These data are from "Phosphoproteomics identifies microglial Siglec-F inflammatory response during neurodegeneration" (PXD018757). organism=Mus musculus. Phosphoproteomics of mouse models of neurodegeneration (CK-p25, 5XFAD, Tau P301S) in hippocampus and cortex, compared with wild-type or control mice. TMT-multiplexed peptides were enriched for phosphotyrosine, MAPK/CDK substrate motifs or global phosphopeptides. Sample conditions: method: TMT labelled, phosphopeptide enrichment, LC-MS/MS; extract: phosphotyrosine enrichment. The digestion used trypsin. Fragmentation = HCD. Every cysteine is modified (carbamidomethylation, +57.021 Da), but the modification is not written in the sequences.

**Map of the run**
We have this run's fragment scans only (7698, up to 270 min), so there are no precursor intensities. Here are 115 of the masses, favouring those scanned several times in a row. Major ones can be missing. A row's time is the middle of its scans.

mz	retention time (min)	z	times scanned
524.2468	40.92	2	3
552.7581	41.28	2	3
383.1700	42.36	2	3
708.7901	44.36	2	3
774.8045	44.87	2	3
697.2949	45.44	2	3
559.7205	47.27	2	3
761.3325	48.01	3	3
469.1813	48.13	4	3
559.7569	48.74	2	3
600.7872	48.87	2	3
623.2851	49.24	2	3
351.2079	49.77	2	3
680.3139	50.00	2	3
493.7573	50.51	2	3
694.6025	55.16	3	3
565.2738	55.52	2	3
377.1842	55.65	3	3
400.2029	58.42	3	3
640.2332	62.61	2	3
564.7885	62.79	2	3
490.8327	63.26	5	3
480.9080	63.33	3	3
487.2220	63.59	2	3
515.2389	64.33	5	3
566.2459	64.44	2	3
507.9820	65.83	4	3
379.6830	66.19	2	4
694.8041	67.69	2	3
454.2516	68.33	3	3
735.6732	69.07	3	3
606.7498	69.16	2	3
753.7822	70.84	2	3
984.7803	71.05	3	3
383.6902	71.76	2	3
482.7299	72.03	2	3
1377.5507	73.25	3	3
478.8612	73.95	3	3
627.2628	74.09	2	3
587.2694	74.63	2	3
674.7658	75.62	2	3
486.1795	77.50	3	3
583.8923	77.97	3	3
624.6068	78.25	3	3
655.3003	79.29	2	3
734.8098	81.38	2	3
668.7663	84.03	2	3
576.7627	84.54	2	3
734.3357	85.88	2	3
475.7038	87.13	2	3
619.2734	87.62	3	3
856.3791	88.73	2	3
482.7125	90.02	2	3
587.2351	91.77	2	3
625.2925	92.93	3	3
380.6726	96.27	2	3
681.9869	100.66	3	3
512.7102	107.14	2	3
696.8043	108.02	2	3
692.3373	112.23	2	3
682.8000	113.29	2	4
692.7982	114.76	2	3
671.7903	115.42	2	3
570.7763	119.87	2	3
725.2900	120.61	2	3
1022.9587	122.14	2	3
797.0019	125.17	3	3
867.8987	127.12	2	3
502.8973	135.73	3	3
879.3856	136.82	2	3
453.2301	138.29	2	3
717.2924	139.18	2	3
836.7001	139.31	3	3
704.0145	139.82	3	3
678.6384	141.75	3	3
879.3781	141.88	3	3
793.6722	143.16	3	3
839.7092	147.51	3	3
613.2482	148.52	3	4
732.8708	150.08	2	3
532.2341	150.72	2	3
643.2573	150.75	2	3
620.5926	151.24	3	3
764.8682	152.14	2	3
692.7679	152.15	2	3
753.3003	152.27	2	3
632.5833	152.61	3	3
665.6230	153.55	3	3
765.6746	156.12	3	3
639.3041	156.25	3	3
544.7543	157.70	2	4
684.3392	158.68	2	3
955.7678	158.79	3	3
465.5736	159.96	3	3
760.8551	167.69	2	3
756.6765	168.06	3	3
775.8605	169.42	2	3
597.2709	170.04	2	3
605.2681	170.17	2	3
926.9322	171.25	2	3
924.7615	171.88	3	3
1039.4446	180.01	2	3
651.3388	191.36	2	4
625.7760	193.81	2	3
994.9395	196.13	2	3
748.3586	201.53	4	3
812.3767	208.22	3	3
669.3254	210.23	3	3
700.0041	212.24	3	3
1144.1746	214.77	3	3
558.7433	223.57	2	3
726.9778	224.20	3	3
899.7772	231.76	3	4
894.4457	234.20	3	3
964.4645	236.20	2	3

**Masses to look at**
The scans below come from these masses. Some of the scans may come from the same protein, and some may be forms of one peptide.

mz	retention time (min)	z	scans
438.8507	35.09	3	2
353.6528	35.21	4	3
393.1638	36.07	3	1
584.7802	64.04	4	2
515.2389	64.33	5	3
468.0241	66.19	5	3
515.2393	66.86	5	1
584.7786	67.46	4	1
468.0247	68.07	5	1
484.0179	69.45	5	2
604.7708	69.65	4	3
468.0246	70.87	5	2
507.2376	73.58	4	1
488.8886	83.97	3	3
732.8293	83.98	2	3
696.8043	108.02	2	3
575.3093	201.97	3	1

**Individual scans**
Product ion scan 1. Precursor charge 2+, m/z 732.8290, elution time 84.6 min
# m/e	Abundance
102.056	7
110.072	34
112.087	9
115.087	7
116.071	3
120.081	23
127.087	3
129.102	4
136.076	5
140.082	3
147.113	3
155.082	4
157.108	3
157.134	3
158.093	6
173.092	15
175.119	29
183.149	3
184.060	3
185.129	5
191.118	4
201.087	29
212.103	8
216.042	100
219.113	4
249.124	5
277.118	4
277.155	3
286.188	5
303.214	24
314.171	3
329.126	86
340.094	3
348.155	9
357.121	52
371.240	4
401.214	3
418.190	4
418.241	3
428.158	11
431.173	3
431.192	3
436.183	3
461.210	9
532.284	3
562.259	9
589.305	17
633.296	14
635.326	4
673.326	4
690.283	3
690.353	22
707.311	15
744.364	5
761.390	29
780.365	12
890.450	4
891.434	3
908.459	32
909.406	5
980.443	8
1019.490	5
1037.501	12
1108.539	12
Best candidate: Y(+79.97)LAEFATGNDRK
Est. probability: 98%
Assigned peaks: 147.113 y1; 303.214 y2; 418.241 y3; 532.284 y4; 589.305 y5; 690.353 y6; 761.390 y7; 908.459 y8; 1037.501 y9; 1108.539 y10; 357.121 b2; 428.158 b3; 129.102 y1-H2O; 286.188 y2-NH3; 401.214 y3-NH3; 673.326 y6-NH3; 744.364 y7-NH3; 890.450 y8-H2O; 891.434 y8-NH3; 1019.490 y9-H2O; 216.042 a1; 329.126 a2; 155.082 int(AT-H2O); 157.134 int(LA-CO); 173.092 int(AT); 185.129 int(LA); 191.118 int(FA-CO); 201.087 int(AE); 219.113 int(FA); 249.124 int(EF-CO); 277.118 int(EF); 314.171 int(LAE); 348.155 int(AEF); 102.056 Imm-E; 112.087 Imm-R-NH3; 120.081 Imm-F; 136.076 Imm-Y

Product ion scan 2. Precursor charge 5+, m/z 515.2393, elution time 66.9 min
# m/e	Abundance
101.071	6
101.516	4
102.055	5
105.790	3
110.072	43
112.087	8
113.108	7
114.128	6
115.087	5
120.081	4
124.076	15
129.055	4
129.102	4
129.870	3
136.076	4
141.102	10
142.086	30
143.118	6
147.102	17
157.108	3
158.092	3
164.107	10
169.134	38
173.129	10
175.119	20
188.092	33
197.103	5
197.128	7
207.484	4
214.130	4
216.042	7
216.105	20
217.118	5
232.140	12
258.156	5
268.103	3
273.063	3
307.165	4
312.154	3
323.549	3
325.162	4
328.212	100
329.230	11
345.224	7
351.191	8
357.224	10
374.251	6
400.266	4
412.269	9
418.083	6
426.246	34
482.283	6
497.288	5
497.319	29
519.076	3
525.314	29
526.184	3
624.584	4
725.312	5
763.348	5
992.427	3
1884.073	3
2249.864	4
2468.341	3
Best candidate: RTVS(+79.97)VPVEGRPHGEHEY(+79.97)HLGR
Est. probability: 90%
Assigned peaks: 175.119 y1; 232.140 y2; 345.224 y3; 482.283 y4; 725.312 y5; 258.156 b2; 357.224 b3; 157.108 y1-H2O; 158.092 y1-NH3; 214.130 y2-H2O; 426.246 b4-H3PO4; 525.314 b5-H3PO4; 329.230 a3; 102.055 Imm-E; 110.072 Imm-H; 112.087 Imm-R-NH3; 136.076 Imm-Y; 216.042 Imm-Y(ph)

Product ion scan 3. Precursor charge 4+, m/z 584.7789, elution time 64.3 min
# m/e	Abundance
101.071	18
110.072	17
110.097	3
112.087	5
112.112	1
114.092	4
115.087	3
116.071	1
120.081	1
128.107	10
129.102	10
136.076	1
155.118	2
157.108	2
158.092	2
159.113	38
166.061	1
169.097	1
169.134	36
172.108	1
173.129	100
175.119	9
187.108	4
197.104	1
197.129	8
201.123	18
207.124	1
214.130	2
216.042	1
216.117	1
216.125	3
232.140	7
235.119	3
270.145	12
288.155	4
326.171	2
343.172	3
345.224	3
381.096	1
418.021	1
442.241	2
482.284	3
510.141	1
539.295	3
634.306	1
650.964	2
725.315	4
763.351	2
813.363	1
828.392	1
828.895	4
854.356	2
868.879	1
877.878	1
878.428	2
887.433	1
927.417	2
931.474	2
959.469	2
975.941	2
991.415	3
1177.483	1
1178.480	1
Against scan 2, this peptide measures about 236.07 Da lighter. Recurring here: scan 2's y1, y2, y3, y4 and y5.
Best candidate: TVSVPVEGRPHGEHEY(+79.97)HLGR
Est. probability: 99%
Assigned peaks: 175.119 y1; 232.140 y2; 345.224 y3; 482.284 y4; 725.315 y5; 854.356 y6; 991.415 y7; 1177.483 y9; 201.123 b2; 288.155 b3; 157.108 y1-H2O; 158.092 y1-NH3; 214.130 y2-H2O; 270.145 b3-H2O; 173.129 a2; 159.113 int(VS-CO); 169.097 int(VS-H2O); 169.134 int(VP-CO); 187.108 int(VS); 197.129 int(VP); 207.124 int(PH-CO); 235.119 int(PH); 326.171 int(PVE); 343.172 int(EGR); 381.096 int(Y(+79.97)H); 442.241 int(VEGR); 510.141 int(HEY(+79.97)); 539.295 int(PVEGR); 110.072 Imm-H; 112.087 Imm-R-NH3; 136.076 Imm-Y; 216.042 Imm-Y(ph); 1178.480 y9 isotope

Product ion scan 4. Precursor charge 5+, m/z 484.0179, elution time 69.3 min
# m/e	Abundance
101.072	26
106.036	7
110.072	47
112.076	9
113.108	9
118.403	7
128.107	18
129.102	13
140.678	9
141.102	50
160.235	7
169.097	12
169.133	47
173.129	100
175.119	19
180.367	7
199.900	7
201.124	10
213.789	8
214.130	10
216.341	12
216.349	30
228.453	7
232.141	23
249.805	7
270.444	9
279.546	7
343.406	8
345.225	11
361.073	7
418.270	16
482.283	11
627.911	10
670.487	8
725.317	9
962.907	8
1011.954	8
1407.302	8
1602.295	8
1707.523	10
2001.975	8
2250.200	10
Relative to scan 3, the neutral mass is about 79.97 Da heavier. Recurring here: that scan's b2, y1, y2, y3, y4 and y5.
Best candidate: TVS(+79.97)VPVEGRPHGEHEY(+79.97)HLGR
Est. probability: 85%
Assigned peaks: 175.119 y1; 232.141 y2; 345.225 y3; 482.283 y4; 725.317 y5; 201.124 b2; 214.130 y2-H2O; 173.129 a2; 110.072 Imm-H

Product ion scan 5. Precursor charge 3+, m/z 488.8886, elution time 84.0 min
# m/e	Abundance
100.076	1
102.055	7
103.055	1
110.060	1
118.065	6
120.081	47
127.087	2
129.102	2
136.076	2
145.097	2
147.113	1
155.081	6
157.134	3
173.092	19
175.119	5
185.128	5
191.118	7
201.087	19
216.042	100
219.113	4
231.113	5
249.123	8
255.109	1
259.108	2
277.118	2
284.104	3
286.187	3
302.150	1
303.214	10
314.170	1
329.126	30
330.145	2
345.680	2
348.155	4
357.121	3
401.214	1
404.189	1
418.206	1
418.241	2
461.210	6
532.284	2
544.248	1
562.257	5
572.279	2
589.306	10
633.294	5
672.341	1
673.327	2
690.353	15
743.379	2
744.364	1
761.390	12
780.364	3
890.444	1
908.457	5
Same neutral mass as scan 1, in a different charge state. Recurring here: scan 1's y1, y2, y3, y4, y5, y6, y7 and y8.
Best candidate: Y(+79.97)LAEFATGNDRK
Est. probability: 98%
Assigned peaks: 147.113 y1; 303.214 y2; 418.241 y3; 532.284 y4; 589.306 y5; 690.353 y6; 345.680 y6++; 761.390 y7; 908.457 y8; 357.121 b2; 129.102 y1-H2O; 286.187 y2-NH3; 401.214 y3-NH3; 572.279 y5-NH3; 672.341 y6-H2O; 673.327 y6-NH3; 743.379 y7-H2O; 744.364 y7-NH3; 890.444 y8-H2O; 216.042 a1; 329.126 a2; 145.097 int(AT-CO); 155.081 int(AT-H2O); 157.134 int(LA-CO); 173.092 int(AT); 185.128 int(LA); 191.118 int(FA-CO); 201.087 int(AE); 219.113 int(FA); 249.123 int(EF-CO); 259.108 int(EF-H2O); 277.118 int(EF); 314.170 int(LAE); 330.145 int(AEF-H2O); 348.155 int(AEF); 102.055 Imm-E; 120.081 Imm-F; 136.076 Imm-Y

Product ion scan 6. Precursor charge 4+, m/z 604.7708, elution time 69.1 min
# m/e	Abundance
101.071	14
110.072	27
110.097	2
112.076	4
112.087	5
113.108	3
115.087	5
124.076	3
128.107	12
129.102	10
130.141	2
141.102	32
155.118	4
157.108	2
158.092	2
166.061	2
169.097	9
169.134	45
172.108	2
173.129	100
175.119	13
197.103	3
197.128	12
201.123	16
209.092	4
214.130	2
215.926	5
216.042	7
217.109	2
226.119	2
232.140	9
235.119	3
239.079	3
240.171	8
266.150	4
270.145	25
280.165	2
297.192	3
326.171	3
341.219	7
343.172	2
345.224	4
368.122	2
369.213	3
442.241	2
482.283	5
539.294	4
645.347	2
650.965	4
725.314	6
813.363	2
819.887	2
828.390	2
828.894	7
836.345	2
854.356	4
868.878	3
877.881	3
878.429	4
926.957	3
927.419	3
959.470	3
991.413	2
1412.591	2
Same neutral mass as scan 4, at another charge and at about the same time. Shared peaks include that scan's b2, y1, y2, y3, y4 and y5.
Best candidate: TVS(+79.97)VPVEGRPHGEHEY(+79.97)HLGR
Est. probability: 98%
Assigned peaks: 175.119 y1; 232.140 y2; 345.224 y3; 482.283 y4; 725.314 y5; 854.356 y6; 991.413 y7; 201.123 b2; 368.122 b3; 157.108 y1-H2O; 158.092 y1-NH3; 214.130 y2-H2O; 836.345 y6-H2O; 270.145 b3-H3PO4; 369.213 b4-H3PO4; 173.129 a2; 169.134 int(VP-CO); 197.128 int(VP); 235.119 int(PH); 326.171 int(PVE); 343.172 int(EGR); 442.241 int(VEGR); 539.294 int(PVEGR); 110.072 Imm-H; 112.087 Imm-R-NH3; 216.042 Imm-Y(ph)

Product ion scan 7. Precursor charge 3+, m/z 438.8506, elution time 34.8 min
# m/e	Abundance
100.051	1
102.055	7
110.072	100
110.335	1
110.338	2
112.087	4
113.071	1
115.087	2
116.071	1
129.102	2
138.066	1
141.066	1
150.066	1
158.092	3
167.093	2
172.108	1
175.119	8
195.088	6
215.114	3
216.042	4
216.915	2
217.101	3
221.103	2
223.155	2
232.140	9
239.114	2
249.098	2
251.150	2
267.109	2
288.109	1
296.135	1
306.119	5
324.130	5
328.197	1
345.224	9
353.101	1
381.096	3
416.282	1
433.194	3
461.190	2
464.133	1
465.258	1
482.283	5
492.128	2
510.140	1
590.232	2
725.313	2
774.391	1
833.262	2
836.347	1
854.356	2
Compared with scan 3, the neutral mass is about 1021.56 Da lighter. Recurring here: scan 3's y1, y2, y3, y4, y5 and y6.
Best candidate: HGEHEY(+79.97)HLGR
Est. probability: 99%
Assigned peaks: 175.119 y1; 232.140 y2; 345.224 y3; 482.283 y4; 725.313 y5; 854.356 y6; 195.088 b2; 324.130 b3; 461.190 b4; 590.232 b5; 833.262 b6; 158.092 y1-NH3; 215.114 y2-NH3; 328.197 y3-NH3; 465.258 y4-NH3; 836.347 y6-H2O; 306.119 b3-H2O; 167.093 a2; 296.135 a3; 433.194 a4; 223.155 int(HL-CO); 239.114 int(EH-CO); 249.098 int(EH-H2O); 251.150 int(HL); 267.109 int(EH); 353.101 int(Y(+79.97)H-CO); 381.096 int(Y(+79.97)H); 492.128 int(HEY(+79.97)-H2O); 510.140 int(HEY(+79.97)); 102.055 Imm-E; 110.072 Imm-H; 112.087 Imm-R-NH3; 216.042 Imm-Y(ph)

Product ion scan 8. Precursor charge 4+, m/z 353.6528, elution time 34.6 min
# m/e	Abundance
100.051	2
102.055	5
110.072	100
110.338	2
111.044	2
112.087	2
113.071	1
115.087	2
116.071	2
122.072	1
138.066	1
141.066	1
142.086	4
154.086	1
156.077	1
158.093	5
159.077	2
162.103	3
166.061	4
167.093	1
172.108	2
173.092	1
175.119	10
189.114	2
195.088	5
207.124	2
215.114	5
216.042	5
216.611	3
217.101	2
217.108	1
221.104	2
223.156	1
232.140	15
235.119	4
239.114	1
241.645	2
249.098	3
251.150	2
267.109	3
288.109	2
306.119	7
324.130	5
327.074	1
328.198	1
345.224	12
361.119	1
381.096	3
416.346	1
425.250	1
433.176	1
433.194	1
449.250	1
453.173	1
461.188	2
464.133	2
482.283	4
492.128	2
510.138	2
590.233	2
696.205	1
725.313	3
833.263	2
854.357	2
Against scan 7, the neutral mass is about 97.05 Da heavier. Shared peaks include scan 7's y1, y2, y3, y4, y5 and y6.
Best candidate: PHGEHEY(+79.97)HLGR
Est. probability: 99%
Assigned peaks: 175.119 y1; 232.140 y2; 345.224 y3; 482.283 y4; 241.645 y4++; 725.313 y5; 854.357 y6; 235.119 b2; 158.093 y1-NH3; 215.114 y2-NH3; 328.198 y3-NH3; 217.108 b2-H2O; 207.124 a2; 167.093 int(HG-CO); 195.088 int(HG); 223.156 int(HL-CO); 239.114 int(EH-CO); 249.098 int(EH-H2O); 251.150 int(HL); 267.109 int(EH); 306.119 int(HGE-H2O); 324.130 int(HGE); 381.096 int(Y(+79.97)H); 453.173 int(GEHE); 461.188 int(HGEH); 492.128 int(HEY(+79.97)-H2O); 510.138 int(HEY(+79.97)); 102.055 Imm-E; 110.072 Imm-H; 112.087 Imm-R-NH3; 216.042 Imm-Y(ph)

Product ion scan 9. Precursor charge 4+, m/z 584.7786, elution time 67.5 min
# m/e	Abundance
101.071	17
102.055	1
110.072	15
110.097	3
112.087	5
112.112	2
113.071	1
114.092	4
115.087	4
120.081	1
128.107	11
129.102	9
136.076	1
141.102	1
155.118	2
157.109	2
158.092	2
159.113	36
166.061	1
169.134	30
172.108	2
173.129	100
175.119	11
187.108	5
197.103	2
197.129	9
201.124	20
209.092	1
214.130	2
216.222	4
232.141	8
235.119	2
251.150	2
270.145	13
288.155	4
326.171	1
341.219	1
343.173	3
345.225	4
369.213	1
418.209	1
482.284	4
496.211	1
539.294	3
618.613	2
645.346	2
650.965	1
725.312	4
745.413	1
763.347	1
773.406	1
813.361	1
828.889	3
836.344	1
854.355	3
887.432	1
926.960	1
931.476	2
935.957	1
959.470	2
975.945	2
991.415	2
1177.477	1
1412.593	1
Same precursor as scan 3, but 3 min later. The peaks in common include scan 3's y1, y2, y3, y4, y5, y6, y7 and y9.
Best candidate: TVSVPVEGRPHGEHEY(+79.97)HLGR
Est. probability: 99%
Assigned peaks: 175.119 y1; 232.141 y2; 345.225 y3; 482.284 y4; 725.312 y5; 854.355 y6; 991.415 y7; 496.211 y7++; 1177.477 y9; 201.124 b2; 288.155 b3; 157.109 y1-H2O; 158.092 y1-NH3; 214.130 y2-H2O; 836.344 y6-H2O; 270.145 b3-H2O; 369.213 b4-H2O; 173.129 a2; 159.113 int(VS-CO); 169.134 int(VP-CO); 187.108 int(VS); 197.129 int(VP); 235.119 int(PH); 251.150 int(HL); 326.171 int(PVE); 343.173 int(EGR); 539.294 int(PVEGR); 102.055 Imm-E; 110.072 Imm-H; 112.087 Imm-R-NH3; 136.076 Imm-Y

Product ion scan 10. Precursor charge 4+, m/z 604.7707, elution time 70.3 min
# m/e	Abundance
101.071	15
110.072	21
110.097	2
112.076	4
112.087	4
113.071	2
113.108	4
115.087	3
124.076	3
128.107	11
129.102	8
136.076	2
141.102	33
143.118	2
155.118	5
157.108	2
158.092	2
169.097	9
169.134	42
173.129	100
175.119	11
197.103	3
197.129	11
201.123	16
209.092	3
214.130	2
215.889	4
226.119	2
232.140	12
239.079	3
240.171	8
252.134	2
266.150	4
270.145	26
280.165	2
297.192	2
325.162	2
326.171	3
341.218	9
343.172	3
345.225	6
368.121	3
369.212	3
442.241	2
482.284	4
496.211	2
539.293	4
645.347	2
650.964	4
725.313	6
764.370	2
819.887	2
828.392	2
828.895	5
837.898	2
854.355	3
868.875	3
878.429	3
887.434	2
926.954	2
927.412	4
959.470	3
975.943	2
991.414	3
The same precursor as scan 6. The peaks in common include that scan's b3, y1, y2, y3, y4, y5, y6 and y7.
Best candidate: TVS(+79.97)VPVEGRPHGEHEY(+79.97)HLGR
Est. probability: 98%
Assigned peaks: 175.119 y1; 232.140 y2; 345.225 y3; 482.284 y4; 725.313 y5; 854.355 y6; 991.414 y7; 496.211 y7++; 201.123 b2; 368.121 b3; 157.108 y1-H2O; 158.092 y1-NH3; 214.130 y2-H2O; 868.875 y14-NH3++; 270.145 b3-H3PO4; 369.212 b4-H3PO4; 173.129 a2; 169.134 int(VP-CO); 197.129 int(VP); 325.162 int(EGR-H2O); 326.171 int(PVE); 343.172 int(EGR); 442.241 int(VEGR); 539.293 int(PVEGR); 110.072 Imm-H; 112.087 Imm-R-NH3; 136.076 Imm-Y

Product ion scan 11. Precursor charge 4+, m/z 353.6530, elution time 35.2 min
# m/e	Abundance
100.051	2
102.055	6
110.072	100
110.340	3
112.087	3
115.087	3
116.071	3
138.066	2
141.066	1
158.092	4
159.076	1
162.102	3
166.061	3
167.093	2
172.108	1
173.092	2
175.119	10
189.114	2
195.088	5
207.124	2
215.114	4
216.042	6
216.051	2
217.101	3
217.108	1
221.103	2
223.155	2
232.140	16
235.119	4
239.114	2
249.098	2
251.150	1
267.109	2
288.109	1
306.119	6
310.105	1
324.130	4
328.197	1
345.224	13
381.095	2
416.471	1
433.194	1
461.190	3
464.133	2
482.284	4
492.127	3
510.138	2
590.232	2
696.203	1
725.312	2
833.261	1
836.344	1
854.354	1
The same precursor as scan 8. Recurring here: that scan's b2, y1, y2, y3, y4, y5 and y6.
Best candidate: PHGEHEY(+79.97)HLGR
Est. probability: 99%
Assigned peaks: 175.119 y1; 232.140 y2; 345.224 y3; 482.284 y4; 725.312 y5; 854.354 y6; 235.119 b2; 158.092 y1-NH3; 215.114 y2-NH3; 328.197 y3-NH3; 836.344 y6-H2O; 217.108 b2-H2O; 207.124 a2; 167.093 int(HG-CO); 195.088 int(HG); 223.155 int(HL-CO); 239.114 int(EH-CO); 249.098 int(EH-H2O); 251.150 int(HL); 267.109 int(EH); 306.119 int(HGE-H2O); 324.130 int(HGE); 381.095 int(Y(+79.97)H); 461.190 int(HGEH); 492.127 int(HEY(+79.97)-H2O); 510.138 int(HEY(+79.97)); 102.055 Imm-E; 110.072 Imm-H; 112.087 Imm-R-NH3; 216.042 Imm-Y(ph)

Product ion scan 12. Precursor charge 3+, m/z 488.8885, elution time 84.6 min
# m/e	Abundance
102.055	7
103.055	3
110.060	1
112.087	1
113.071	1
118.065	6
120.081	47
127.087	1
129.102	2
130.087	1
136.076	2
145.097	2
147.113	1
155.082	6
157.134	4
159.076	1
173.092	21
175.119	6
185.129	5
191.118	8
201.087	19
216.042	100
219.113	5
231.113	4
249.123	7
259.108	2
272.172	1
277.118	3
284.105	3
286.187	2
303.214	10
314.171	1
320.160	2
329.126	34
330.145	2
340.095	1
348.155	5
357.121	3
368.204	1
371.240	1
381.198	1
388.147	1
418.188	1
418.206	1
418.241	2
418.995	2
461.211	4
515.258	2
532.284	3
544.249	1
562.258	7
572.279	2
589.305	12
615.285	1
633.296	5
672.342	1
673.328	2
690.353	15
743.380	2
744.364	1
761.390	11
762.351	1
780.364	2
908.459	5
Same neutral mass as scan 1, at another charge and at about the same time. Shared peaks include scan 1's y1, y2, y3, y4, y5, y6, y7 and y8.
Best candidate: Y(+79.97)LAEFATGNDRK
Est. probability: 99%
Assigned peaks: 147.113 y1; 303.214 y2; 418.241 y3; 532.284 y4; 589.305 y5; 690.353 y6; 761.390 y7; 381.198 y7++; 908.459 y8; 357.121 b2; 129.102 y1-H2O; 130.087 y1-NH3; 286.187 y2-NH3; 515.258 y4-NH3; 572.279 y5-NH3; 672.342 y6-H2O; 673.328 y6-NH3; 743.380 y7-H2O; 744.364 y7-NH3; 216.042 a1; 329.126 a2; 145.097 int(AT-CO); 155.082 int(AT-H2O); 157.134 int(LA-CO); 159.076 int(TG); 173.092 int(AT); 185.129 int(LA); 191.118 int(FA-CO); 201.087 int(AE); 219.113 int(FA); 249.123 int(EF-CO); 259.108 int(EF-H2O); 277.118 int(EF); 314.171 int(LAE); 320.160 int(FAT); 330.145 int(AEF-H2O); 348.155 int(AEF); 388.147 int(TGND); 102.055 Imm-E; 112.087 Imm-R-NH3; 120.081 Imm-F; 136.076 Imm-Y

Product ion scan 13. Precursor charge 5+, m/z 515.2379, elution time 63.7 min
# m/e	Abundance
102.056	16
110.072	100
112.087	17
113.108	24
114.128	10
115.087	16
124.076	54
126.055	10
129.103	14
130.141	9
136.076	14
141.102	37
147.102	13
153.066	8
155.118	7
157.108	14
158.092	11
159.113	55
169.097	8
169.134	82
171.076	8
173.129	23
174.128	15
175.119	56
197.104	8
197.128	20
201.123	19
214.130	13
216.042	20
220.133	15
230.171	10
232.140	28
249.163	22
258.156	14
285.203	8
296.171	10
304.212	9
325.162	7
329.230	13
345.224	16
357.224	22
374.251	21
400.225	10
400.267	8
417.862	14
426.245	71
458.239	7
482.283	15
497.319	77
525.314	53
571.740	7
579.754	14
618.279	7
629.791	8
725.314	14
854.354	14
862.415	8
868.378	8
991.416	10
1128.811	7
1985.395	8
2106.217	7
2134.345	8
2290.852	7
Same precursor as scan 2, but 3 min earlier. Recurring here: scan 2's b2, b3, y1, y2, y3, y4 and y5.
Best candidate: RTVS(+79.97)VPVEGRPHGEHEY(+79.97)HLGR
Est. probability: 99%
Assigned peaks: 175.119 y1; 232.140 y2; 345.224 y3; 482.283 y4; 725.314 y5; 854.354 y6; 991.416 y7; 618.279 y15+++; 258.156 b2; 357.224 b3; 157.108 y1-H2O; 158.092 y1-NH3; 214.130 y2-H2O; 868.378 y14-H2O++; 426.245 b4-H3PO4; 525.314 b5-H3PO4; 329.230 a3; 102.056 Imm-E; 110.072 Imm-H; 112.087 Imm-R-NH3; 136.076 Imm-Y; 216.042 Imm-Y(ph)

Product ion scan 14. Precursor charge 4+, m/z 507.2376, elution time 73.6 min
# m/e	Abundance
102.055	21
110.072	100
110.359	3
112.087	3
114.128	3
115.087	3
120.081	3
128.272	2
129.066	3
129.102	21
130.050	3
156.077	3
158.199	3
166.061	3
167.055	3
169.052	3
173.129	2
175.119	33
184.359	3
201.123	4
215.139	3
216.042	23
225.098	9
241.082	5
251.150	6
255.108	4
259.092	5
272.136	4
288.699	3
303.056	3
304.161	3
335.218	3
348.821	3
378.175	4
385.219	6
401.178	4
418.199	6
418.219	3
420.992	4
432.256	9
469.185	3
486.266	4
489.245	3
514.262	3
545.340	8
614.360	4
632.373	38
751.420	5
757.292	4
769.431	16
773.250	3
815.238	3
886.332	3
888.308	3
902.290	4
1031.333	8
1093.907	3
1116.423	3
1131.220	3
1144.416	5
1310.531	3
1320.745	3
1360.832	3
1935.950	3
Best candidate: LDREY(+79.97)EEEIHSLKER
Est. probability: 99%
Assigned peaks: 175.119 y1; 304.161 y2; 432.256 y3; 545.340 y4; 632.373 y5; 769.431 y6; 385.219 b3; 514.262 b4; 757.292 b5; 886.332 b6; 1144.416 b8; 614.360 y5-H2O; 751.420 y6-H2O; 201.123 a2; 486.266 a4; 1116.423 a8; 225.098 int(HS); 241.082 int(EE-H2O); 251.150 int(IH); 259.092 int(EE); 272.136 int(DR); 401.178 int(DRE); 102.055 Imm-E; 110.072 Imm-H; 112.087 Imm-R-NH3; 216.042 Imm-Y(ph)

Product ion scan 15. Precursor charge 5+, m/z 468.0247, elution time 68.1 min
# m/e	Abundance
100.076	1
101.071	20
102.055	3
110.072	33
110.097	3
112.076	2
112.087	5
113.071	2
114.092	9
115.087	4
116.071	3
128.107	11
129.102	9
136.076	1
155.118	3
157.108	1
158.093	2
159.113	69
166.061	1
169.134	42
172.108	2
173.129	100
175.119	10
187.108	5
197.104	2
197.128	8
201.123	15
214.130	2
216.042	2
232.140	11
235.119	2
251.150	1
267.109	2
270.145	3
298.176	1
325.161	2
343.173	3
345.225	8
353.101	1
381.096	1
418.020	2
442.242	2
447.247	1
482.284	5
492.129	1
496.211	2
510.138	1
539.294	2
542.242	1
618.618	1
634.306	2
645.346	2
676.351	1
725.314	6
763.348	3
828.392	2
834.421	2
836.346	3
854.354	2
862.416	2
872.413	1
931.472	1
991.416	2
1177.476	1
The same neutral mass as scan 3, at another charge, but 4 min later. Recurring here: that scan's y1, y2, y3, y4, y5, y6, y7 and y9.
Best candidate: TVSVPVEGRPHGEHEY(+79.97)HLGR
Est. probability: 99%
Assigned peaks: 175.119 y1; 232.140 y2; 345.225 y3; 482.284 y4; 725.314 y5; 854.354 y6; 991.416 y7; 496.211 y7++; 1177.476 y9; 542.242 y13+++; 201.123 b2; 157.108 y1-H2O; 158.093 y1-NH3; 214.130 y2-H2O; 836.346 y6-H2O; 270.145 b3-H2O; 173.129 a2; 159.113 int(VS-CO); 169.134 int(VP-CO); 187.108 int(VS); 197.128 int(VP); 235.119 int(PH); 251.150 int(HL); 267.109 int(EH); 325.161 int(EGR-H2O); 343.173 int(EGR); 353.101 int(Y(+79.97)H-CO); 381.096 int(Y(+79.97)H); 442.242 int(VEGR); 492.129 int(HEY(+79.97)-H2O); 510.138 int(HEY(+79.97)); 539.294 int(PVEGR); 102.055 Imm-E; 110.072 Imm-H; 112.087 Imm-R-NH3; 136.076 Imm-Y; 216.042 Imm-Y(ph)

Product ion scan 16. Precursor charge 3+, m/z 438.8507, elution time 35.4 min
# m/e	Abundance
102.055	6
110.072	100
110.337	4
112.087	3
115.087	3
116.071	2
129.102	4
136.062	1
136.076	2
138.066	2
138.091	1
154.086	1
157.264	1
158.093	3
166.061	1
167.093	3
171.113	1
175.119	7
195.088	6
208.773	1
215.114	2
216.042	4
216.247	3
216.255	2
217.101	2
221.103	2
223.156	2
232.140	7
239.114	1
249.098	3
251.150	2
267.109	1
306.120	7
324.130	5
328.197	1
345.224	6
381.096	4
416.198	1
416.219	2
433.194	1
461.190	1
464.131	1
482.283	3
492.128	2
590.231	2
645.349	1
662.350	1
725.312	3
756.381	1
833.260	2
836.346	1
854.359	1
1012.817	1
Same precursor as scan 7. Recurring here: that scan's b5, b6, y1, y2, y3, y4, y5 and y6.
Best candidate: HGEHEY(+79.97)HLGR
Est. probability: 99%
Assigned peaks: 175.119 y1; 232.140 y2; 345.224 y3; 482.283 y4; 725.312 y5; 854.359 y6; 195.088 b2; 324.130 b3; 461.190 b4; 590.231 b5; 833.260 b6; 158.093 y1-NH3; 215.114 y2-NH3; 328.197 y3-NH3; 836.346 y6-H2O; 306.120 b3-H2O; 167.093 a2; 433.194 a4; 171.113 int(LG); 223.156 int(HL-CO); 239.114 int(EH-CO); 249.098 int(EH-H2O); 251.150 int(HL); 267.109 int(EH); 381.096 int(Y(+79.97)H); 102.055 Imm-E; 110.072 Imm-H; 112.087 Imm-R-NH3; 136.076 Imm-Y; 216.042 Imm-Y(ph)

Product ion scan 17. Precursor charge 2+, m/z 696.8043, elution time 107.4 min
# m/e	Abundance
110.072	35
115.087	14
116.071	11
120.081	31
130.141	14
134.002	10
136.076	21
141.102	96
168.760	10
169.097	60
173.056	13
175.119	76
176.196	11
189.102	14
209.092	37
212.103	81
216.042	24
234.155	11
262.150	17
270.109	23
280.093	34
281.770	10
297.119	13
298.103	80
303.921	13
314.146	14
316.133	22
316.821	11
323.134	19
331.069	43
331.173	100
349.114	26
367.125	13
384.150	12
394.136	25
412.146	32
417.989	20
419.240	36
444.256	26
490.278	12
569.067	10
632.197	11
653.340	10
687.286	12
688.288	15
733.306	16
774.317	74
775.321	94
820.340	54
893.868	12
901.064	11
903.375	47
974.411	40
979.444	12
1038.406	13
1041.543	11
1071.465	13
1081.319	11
Best candidate: GSIPAM(+15.99)SY(+79.97)APFR
Est. probability: 95%
Assigned peaks: 175.119 y1; 419.240 y3; 490.278 y4; 733.306 y5; 820.340 y6; 1038.406 y8; 903.375 y7-CH4SO; 974.411 y8-CH4SO; 1071.465 y9-CH4SO; 688.288 parent-NH3++; 120.081 Imm-F; 136.076 Imm-Y; 216.042 Imm-Y(ph)

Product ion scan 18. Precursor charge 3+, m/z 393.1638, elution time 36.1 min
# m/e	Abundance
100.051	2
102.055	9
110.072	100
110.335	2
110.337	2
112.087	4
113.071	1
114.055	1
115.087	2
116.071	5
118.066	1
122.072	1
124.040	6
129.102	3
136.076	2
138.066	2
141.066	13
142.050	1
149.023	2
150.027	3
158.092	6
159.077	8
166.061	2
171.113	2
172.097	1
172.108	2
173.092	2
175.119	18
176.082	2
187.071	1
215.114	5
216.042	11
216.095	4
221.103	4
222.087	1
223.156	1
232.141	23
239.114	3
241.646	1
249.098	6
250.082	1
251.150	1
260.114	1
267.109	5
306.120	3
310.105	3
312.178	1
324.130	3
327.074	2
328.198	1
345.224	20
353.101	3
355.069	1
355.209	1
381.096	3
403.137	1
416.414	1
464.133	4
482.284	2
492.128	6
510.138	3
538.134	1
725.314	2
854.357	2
Relative to scan 7, the neutral mass is about 137.06 Da lighter. Shared peaks include that scan's y1, y2, y3, y4, y5 and y6. Moved by the same mass: that scan's b3 to 187.071 (b2 here), b4 to 324.130 (b3 here).
Best candidate: GEHEY(+79.97)HLGR
Est. probability: 99%
Assigned peaks: 175.119 y1; 232.141 y2; 345.224 y3; 482.284 y4; 241.646 y4++; 725.314 y5; 854.357 y6; 187.071 b2; 324.130 b3; 158.092 y1-NH3; 215.114 y2-NH3; 328.198 y3-NH3; 306.120 b3-H2O; 159.077 a2; 171.113 int(LG); 223.156 int(HL-CO); 239.114 int(EH-CO); 249.098 int(EH-H2O); 251.150 int(HL); 267.109 int(EH); 353.101 int(Y(+79.97)H-CO); 381.096 int(Y(+79.97)H); 492.128 int(HEY(+79.97)-H2O); 510.138 int(HEY(+79.97)); 102.055 Imm-E; 110.072 Imm-H; 112.087 Imm-R-NH3; 136.076 Imm-Y; 216.042 Imm-Y(ph)

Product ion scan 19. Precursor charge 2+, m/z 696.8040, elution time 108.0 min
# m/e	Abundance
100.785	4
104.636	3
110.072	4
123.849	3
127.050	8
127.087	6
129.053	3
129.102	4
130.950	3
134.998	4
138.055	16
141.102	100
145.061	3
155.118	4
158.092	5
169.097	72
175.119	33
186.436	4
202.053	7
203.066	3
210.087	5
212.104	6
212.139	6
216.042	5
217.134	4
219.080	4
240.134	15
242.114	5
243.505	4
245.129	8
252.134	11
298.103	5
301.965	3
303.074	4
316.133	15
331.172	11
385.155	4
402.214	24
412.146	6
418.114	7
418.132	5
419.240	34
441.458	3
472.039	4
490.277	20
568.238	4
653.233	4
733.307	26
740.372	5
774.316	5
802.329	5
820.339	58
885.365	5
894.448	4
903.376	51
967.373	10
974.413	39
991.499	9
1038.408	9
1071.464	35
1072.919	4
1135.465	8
Same precursor as scan 17. Recurring here: scan 17's y1, y3, y4, y5, y6 and y8.
Best candidate: GSIPAM(+15.99)SY(+79.97)APFR
Est. probability: 99%
Assigned peaks: 175.119 y1; 419.240 y3; 490.277 y4; 733.307 y5; 820.339 y6; 967.373 y7; 1038.408 y8; 1135.465 y9; 568.238 y9++; 145.061 b2; 158.092 y1-NH3; 402.214 y3-NH3; 802.329 y6-H2O; 903.376 y7-CH4SO; 974.413 y8-CH4SO; 1071.464 y9-CH4SO; 127.050 b2-H2O; 240.134 b3-H2O; 316.133 int(PAM(+15.99)); 216.042 Imm-Y(ph)

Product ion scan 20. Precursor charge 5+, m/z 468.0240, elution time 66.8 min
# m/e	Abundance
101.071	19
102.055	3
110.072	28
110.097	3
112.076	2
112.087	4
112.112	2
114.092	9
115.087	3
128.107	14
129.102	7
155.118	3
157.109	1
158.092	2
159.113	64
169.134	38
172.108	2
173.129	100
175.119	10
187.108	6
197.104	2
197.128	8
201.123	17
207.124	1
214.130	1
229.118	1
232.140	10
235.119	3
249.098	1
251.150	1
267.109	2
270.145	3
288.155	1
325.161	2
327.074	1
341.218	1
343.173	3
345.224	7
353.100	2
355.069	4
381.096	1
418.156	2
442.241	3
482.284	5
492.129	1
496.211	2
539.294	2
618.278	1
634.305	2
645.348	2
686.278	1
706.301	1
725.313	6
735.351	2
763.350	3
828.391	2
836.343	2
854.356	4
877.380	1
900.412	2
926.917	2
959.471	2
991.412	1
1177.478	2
The same neutral mass as scan 9, in a different charge state. Shared peaks include scan 9's y2, y3, y4, y5, y6, y7, y7++ and y9.
Best candidate: TVSVPVEGRPHGEHEY(+79.97)HLGR
Est. probability: 99%
Assigned peaks: 175.119 y1; 232.140 y2; 345.224 y3; 482.284 y4; 725.313 y5; 854.356 y6; 991.412 y7; 496.211 y7++; 1177.478 y9; 706.301 y11++; 877.380 y14++; 926.917 y15++; 618.278 y15+++; 201.123 b2; 288.155 b3; 157.109 y1-H2O; 158.092 y1-NH3; 214.130 y2-H2O; 836.343 y6-H2O; 270.145 b3-H2O; 173.129 a2; 159.113 int(VS-CO); 169.134 int(VP-CO); 187.108 int(VS); 197.128 int(VP); 207.124 int(PH-CO); 229.118 int(VE); 235.119 int(PH); 249.098 int(EH-H2O); 251.150 int(HL); 267.109 int(EH); 325.161 int(EGR-H2O); 343.173 int(EGR); 353.100 int(Y(+79.97)H-CO); 381.096 int(Y(+79.97)H); 442.241 int(VEGR); 539.294 int(PVEGR); 102.055 Imm-E; 110.072 Imm-H; 112.087 Imm-R-NH3

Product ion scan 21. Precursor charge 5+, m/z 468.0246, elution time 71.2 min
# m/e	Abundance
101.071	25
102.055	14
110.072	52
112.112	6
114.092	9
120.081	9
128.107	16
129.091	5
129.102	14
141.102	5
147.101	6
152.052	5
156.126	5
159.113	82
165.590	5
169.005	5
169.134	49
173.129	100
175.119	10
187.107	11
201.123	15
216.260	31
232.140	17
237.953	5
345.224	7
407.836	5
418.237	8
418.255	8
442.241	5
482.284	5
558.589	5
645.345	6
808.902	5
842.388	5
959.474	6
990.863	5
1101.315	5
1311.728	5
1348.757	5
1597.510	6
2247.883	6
Same neutral mass as scan 3, in a different charge state, but 7 min later. A modification may sit on another residue here, which would move the fragments between the two sites. Shared peaks include that scan's b2, y1, y2, y3 and y4.
Best candidate: TVS(+79.97)VPVEGRPHGEHEYHLGR
Est. probability: 70%
Could also be: TVSVPVEGRPHGEHEY(+79.97)HLGR (confidence 15%)
The fragments leave the site open.
Assigned peaks, taking the likeliest candidate: 175.119 y1; 232.140 y2; 345.224 y3; 482.284 y4; 645.345 y5; 201.123 b2; 173.129 a2; 442.241 int(VEGR); 102.055 Imm-E; 110.072 Imm-H

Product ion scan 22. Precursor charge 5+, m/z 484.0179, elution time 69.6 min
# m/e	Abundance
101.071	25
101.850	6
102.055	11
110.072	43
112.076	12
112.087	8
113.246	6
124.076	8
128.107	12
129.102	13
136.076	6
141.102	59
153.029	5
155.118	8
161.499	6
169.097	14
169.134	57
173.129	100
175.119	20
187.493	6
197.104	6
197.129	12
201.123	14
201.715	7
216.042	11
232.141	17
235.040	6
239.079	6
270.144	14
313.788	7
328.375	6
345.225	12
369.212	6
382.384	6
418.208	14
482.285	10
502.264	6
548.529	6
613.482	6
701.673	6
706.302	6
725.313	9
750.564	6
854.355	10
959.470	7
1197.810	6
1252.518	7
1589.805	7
Same precursor as scan 4 and at about the same time. Recurring here: scan 4's b2, y1, y2, y3, y4 and y5.
Best candidate: TVS(+79.97)VPVEGRPHGEHEY(+79.97)HLGR
Est. probability: 98%
Assigned peaks: 175.119 y1; 232.141 y2; 345.225 y3; 482.285 y4; 725.313 y5; 854.355 y6; 706.302 y11++; 201.123 b2; 270.144 b3-H3PO4; 369.212 b4-H3PO4; 173.129 a2; 169.134 int(VP-CO); 197.129 int(VP); 102.055 Imm-E; 110.072 Imm-H; 112.087 Imm-R-NH3; 136.076 Imm-Y; 216.042 Imm-Y(ph)

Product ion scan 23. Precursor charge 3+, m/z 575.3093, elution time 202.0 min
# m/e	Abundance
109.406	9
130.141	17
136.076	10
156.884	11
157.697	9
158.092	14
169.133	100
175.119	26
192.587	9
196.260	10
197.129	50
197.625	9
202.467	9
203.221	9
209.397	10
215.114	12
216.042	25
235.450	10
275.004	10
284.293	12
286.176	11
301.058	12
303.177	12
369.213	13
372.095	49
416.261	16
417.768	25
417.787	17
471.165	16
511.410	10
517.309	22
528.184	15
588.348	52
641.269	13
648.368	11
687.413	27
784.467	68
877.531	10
Best candidate: AGY(+79.97)VGLVTVPVATLAGR
Est. probability: 99%
Assigned peaks: 175.119 y1; 303.177 y3; 416.261 y4; 517.309 y5; 588.348 y6; 687.413 y7; 784.467 y8; 372.095 b3; 471.165 b4; 528.184 b5; 641.269 b6; 158.092 y1-NH3; 215.114 y2-NH3; 169.133 int(VP-CO); 197.129 int(VP); 286.176 int(ATL); 301.058 int(GY(+79.97)); 369.213 int(PVAT); 136.076 Imm-Y; 216.042 Imm-Y(ph)

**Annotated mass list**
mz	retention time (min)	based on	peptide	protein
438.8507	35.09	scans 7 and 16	HGEHEY(+79.97)HLGR	Syngap1
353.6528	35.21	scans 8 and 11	PHGEHEY(+79.97)HLGR	Syngap1
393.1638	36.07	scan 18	GEHEY(+79.97)HLGR	Syngap1
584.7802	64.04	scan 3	TVSVPVEGRPHGEHEY(+79.97)HLGR	Syngap1
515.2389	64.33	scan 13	RTVS(+79.97)VPVEGRPHGEHEY(+79.97)HLGR	Syngap1
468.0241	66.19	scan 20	TVSVPVEGRPHGEHEY(+79.97)HLGR	Syngap1
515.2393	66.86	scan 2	RTVS(+79.97)VPVEGRPHGEHEY(+79.97)HLGR	Syngap1
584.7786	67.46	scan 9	TVSVPVEGRPHGEHEY(+79.97)HLGR	Syngap1
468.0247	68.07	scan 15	TVSVPVEGRPHGEHEY(+79.97)HLGR	Syngap1
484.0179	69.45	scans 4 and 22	TVS(+79.97)VPVEGRPHGEHEY(+79.97)HLGR	Syngap1
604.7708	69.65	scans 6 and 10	TVS(+79.97)VPVEGRPHGEHEY(+79.97)HLGR	Syngap1
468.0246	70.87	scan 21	TVS(+79.97)VPVEGRPHGEHEYHLGR (site uncertain)	Syngap1
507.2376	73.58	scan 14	LDREY(+79.97)EEEIHSLKER	a variant or close relative of Syngap1
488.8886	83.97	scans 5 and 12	Y(+79.97)LAEFATGNDRK	Ywhae
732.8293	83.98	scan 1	Y(+79.97)LAEFATGNDRK	Ywhae
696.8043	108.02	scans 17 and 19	GSIPAM(+15.99)SY(+79.97)APFR	Syngap1
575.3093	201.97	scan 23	AGY(+79.97)VGLVTVPVATLAGR	Syngap1

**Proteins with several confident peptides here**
- Scans 2, 3, 4, 6, 7, 8, 9, 10, 11, 13, 14, 15, 16, 17, 18, 19, 20, 21, 22 and 23: 8 peptides of Ras/Rap GTPase-activating protein SynGAP (Syngap1, F6SEU4) or of its close relatives.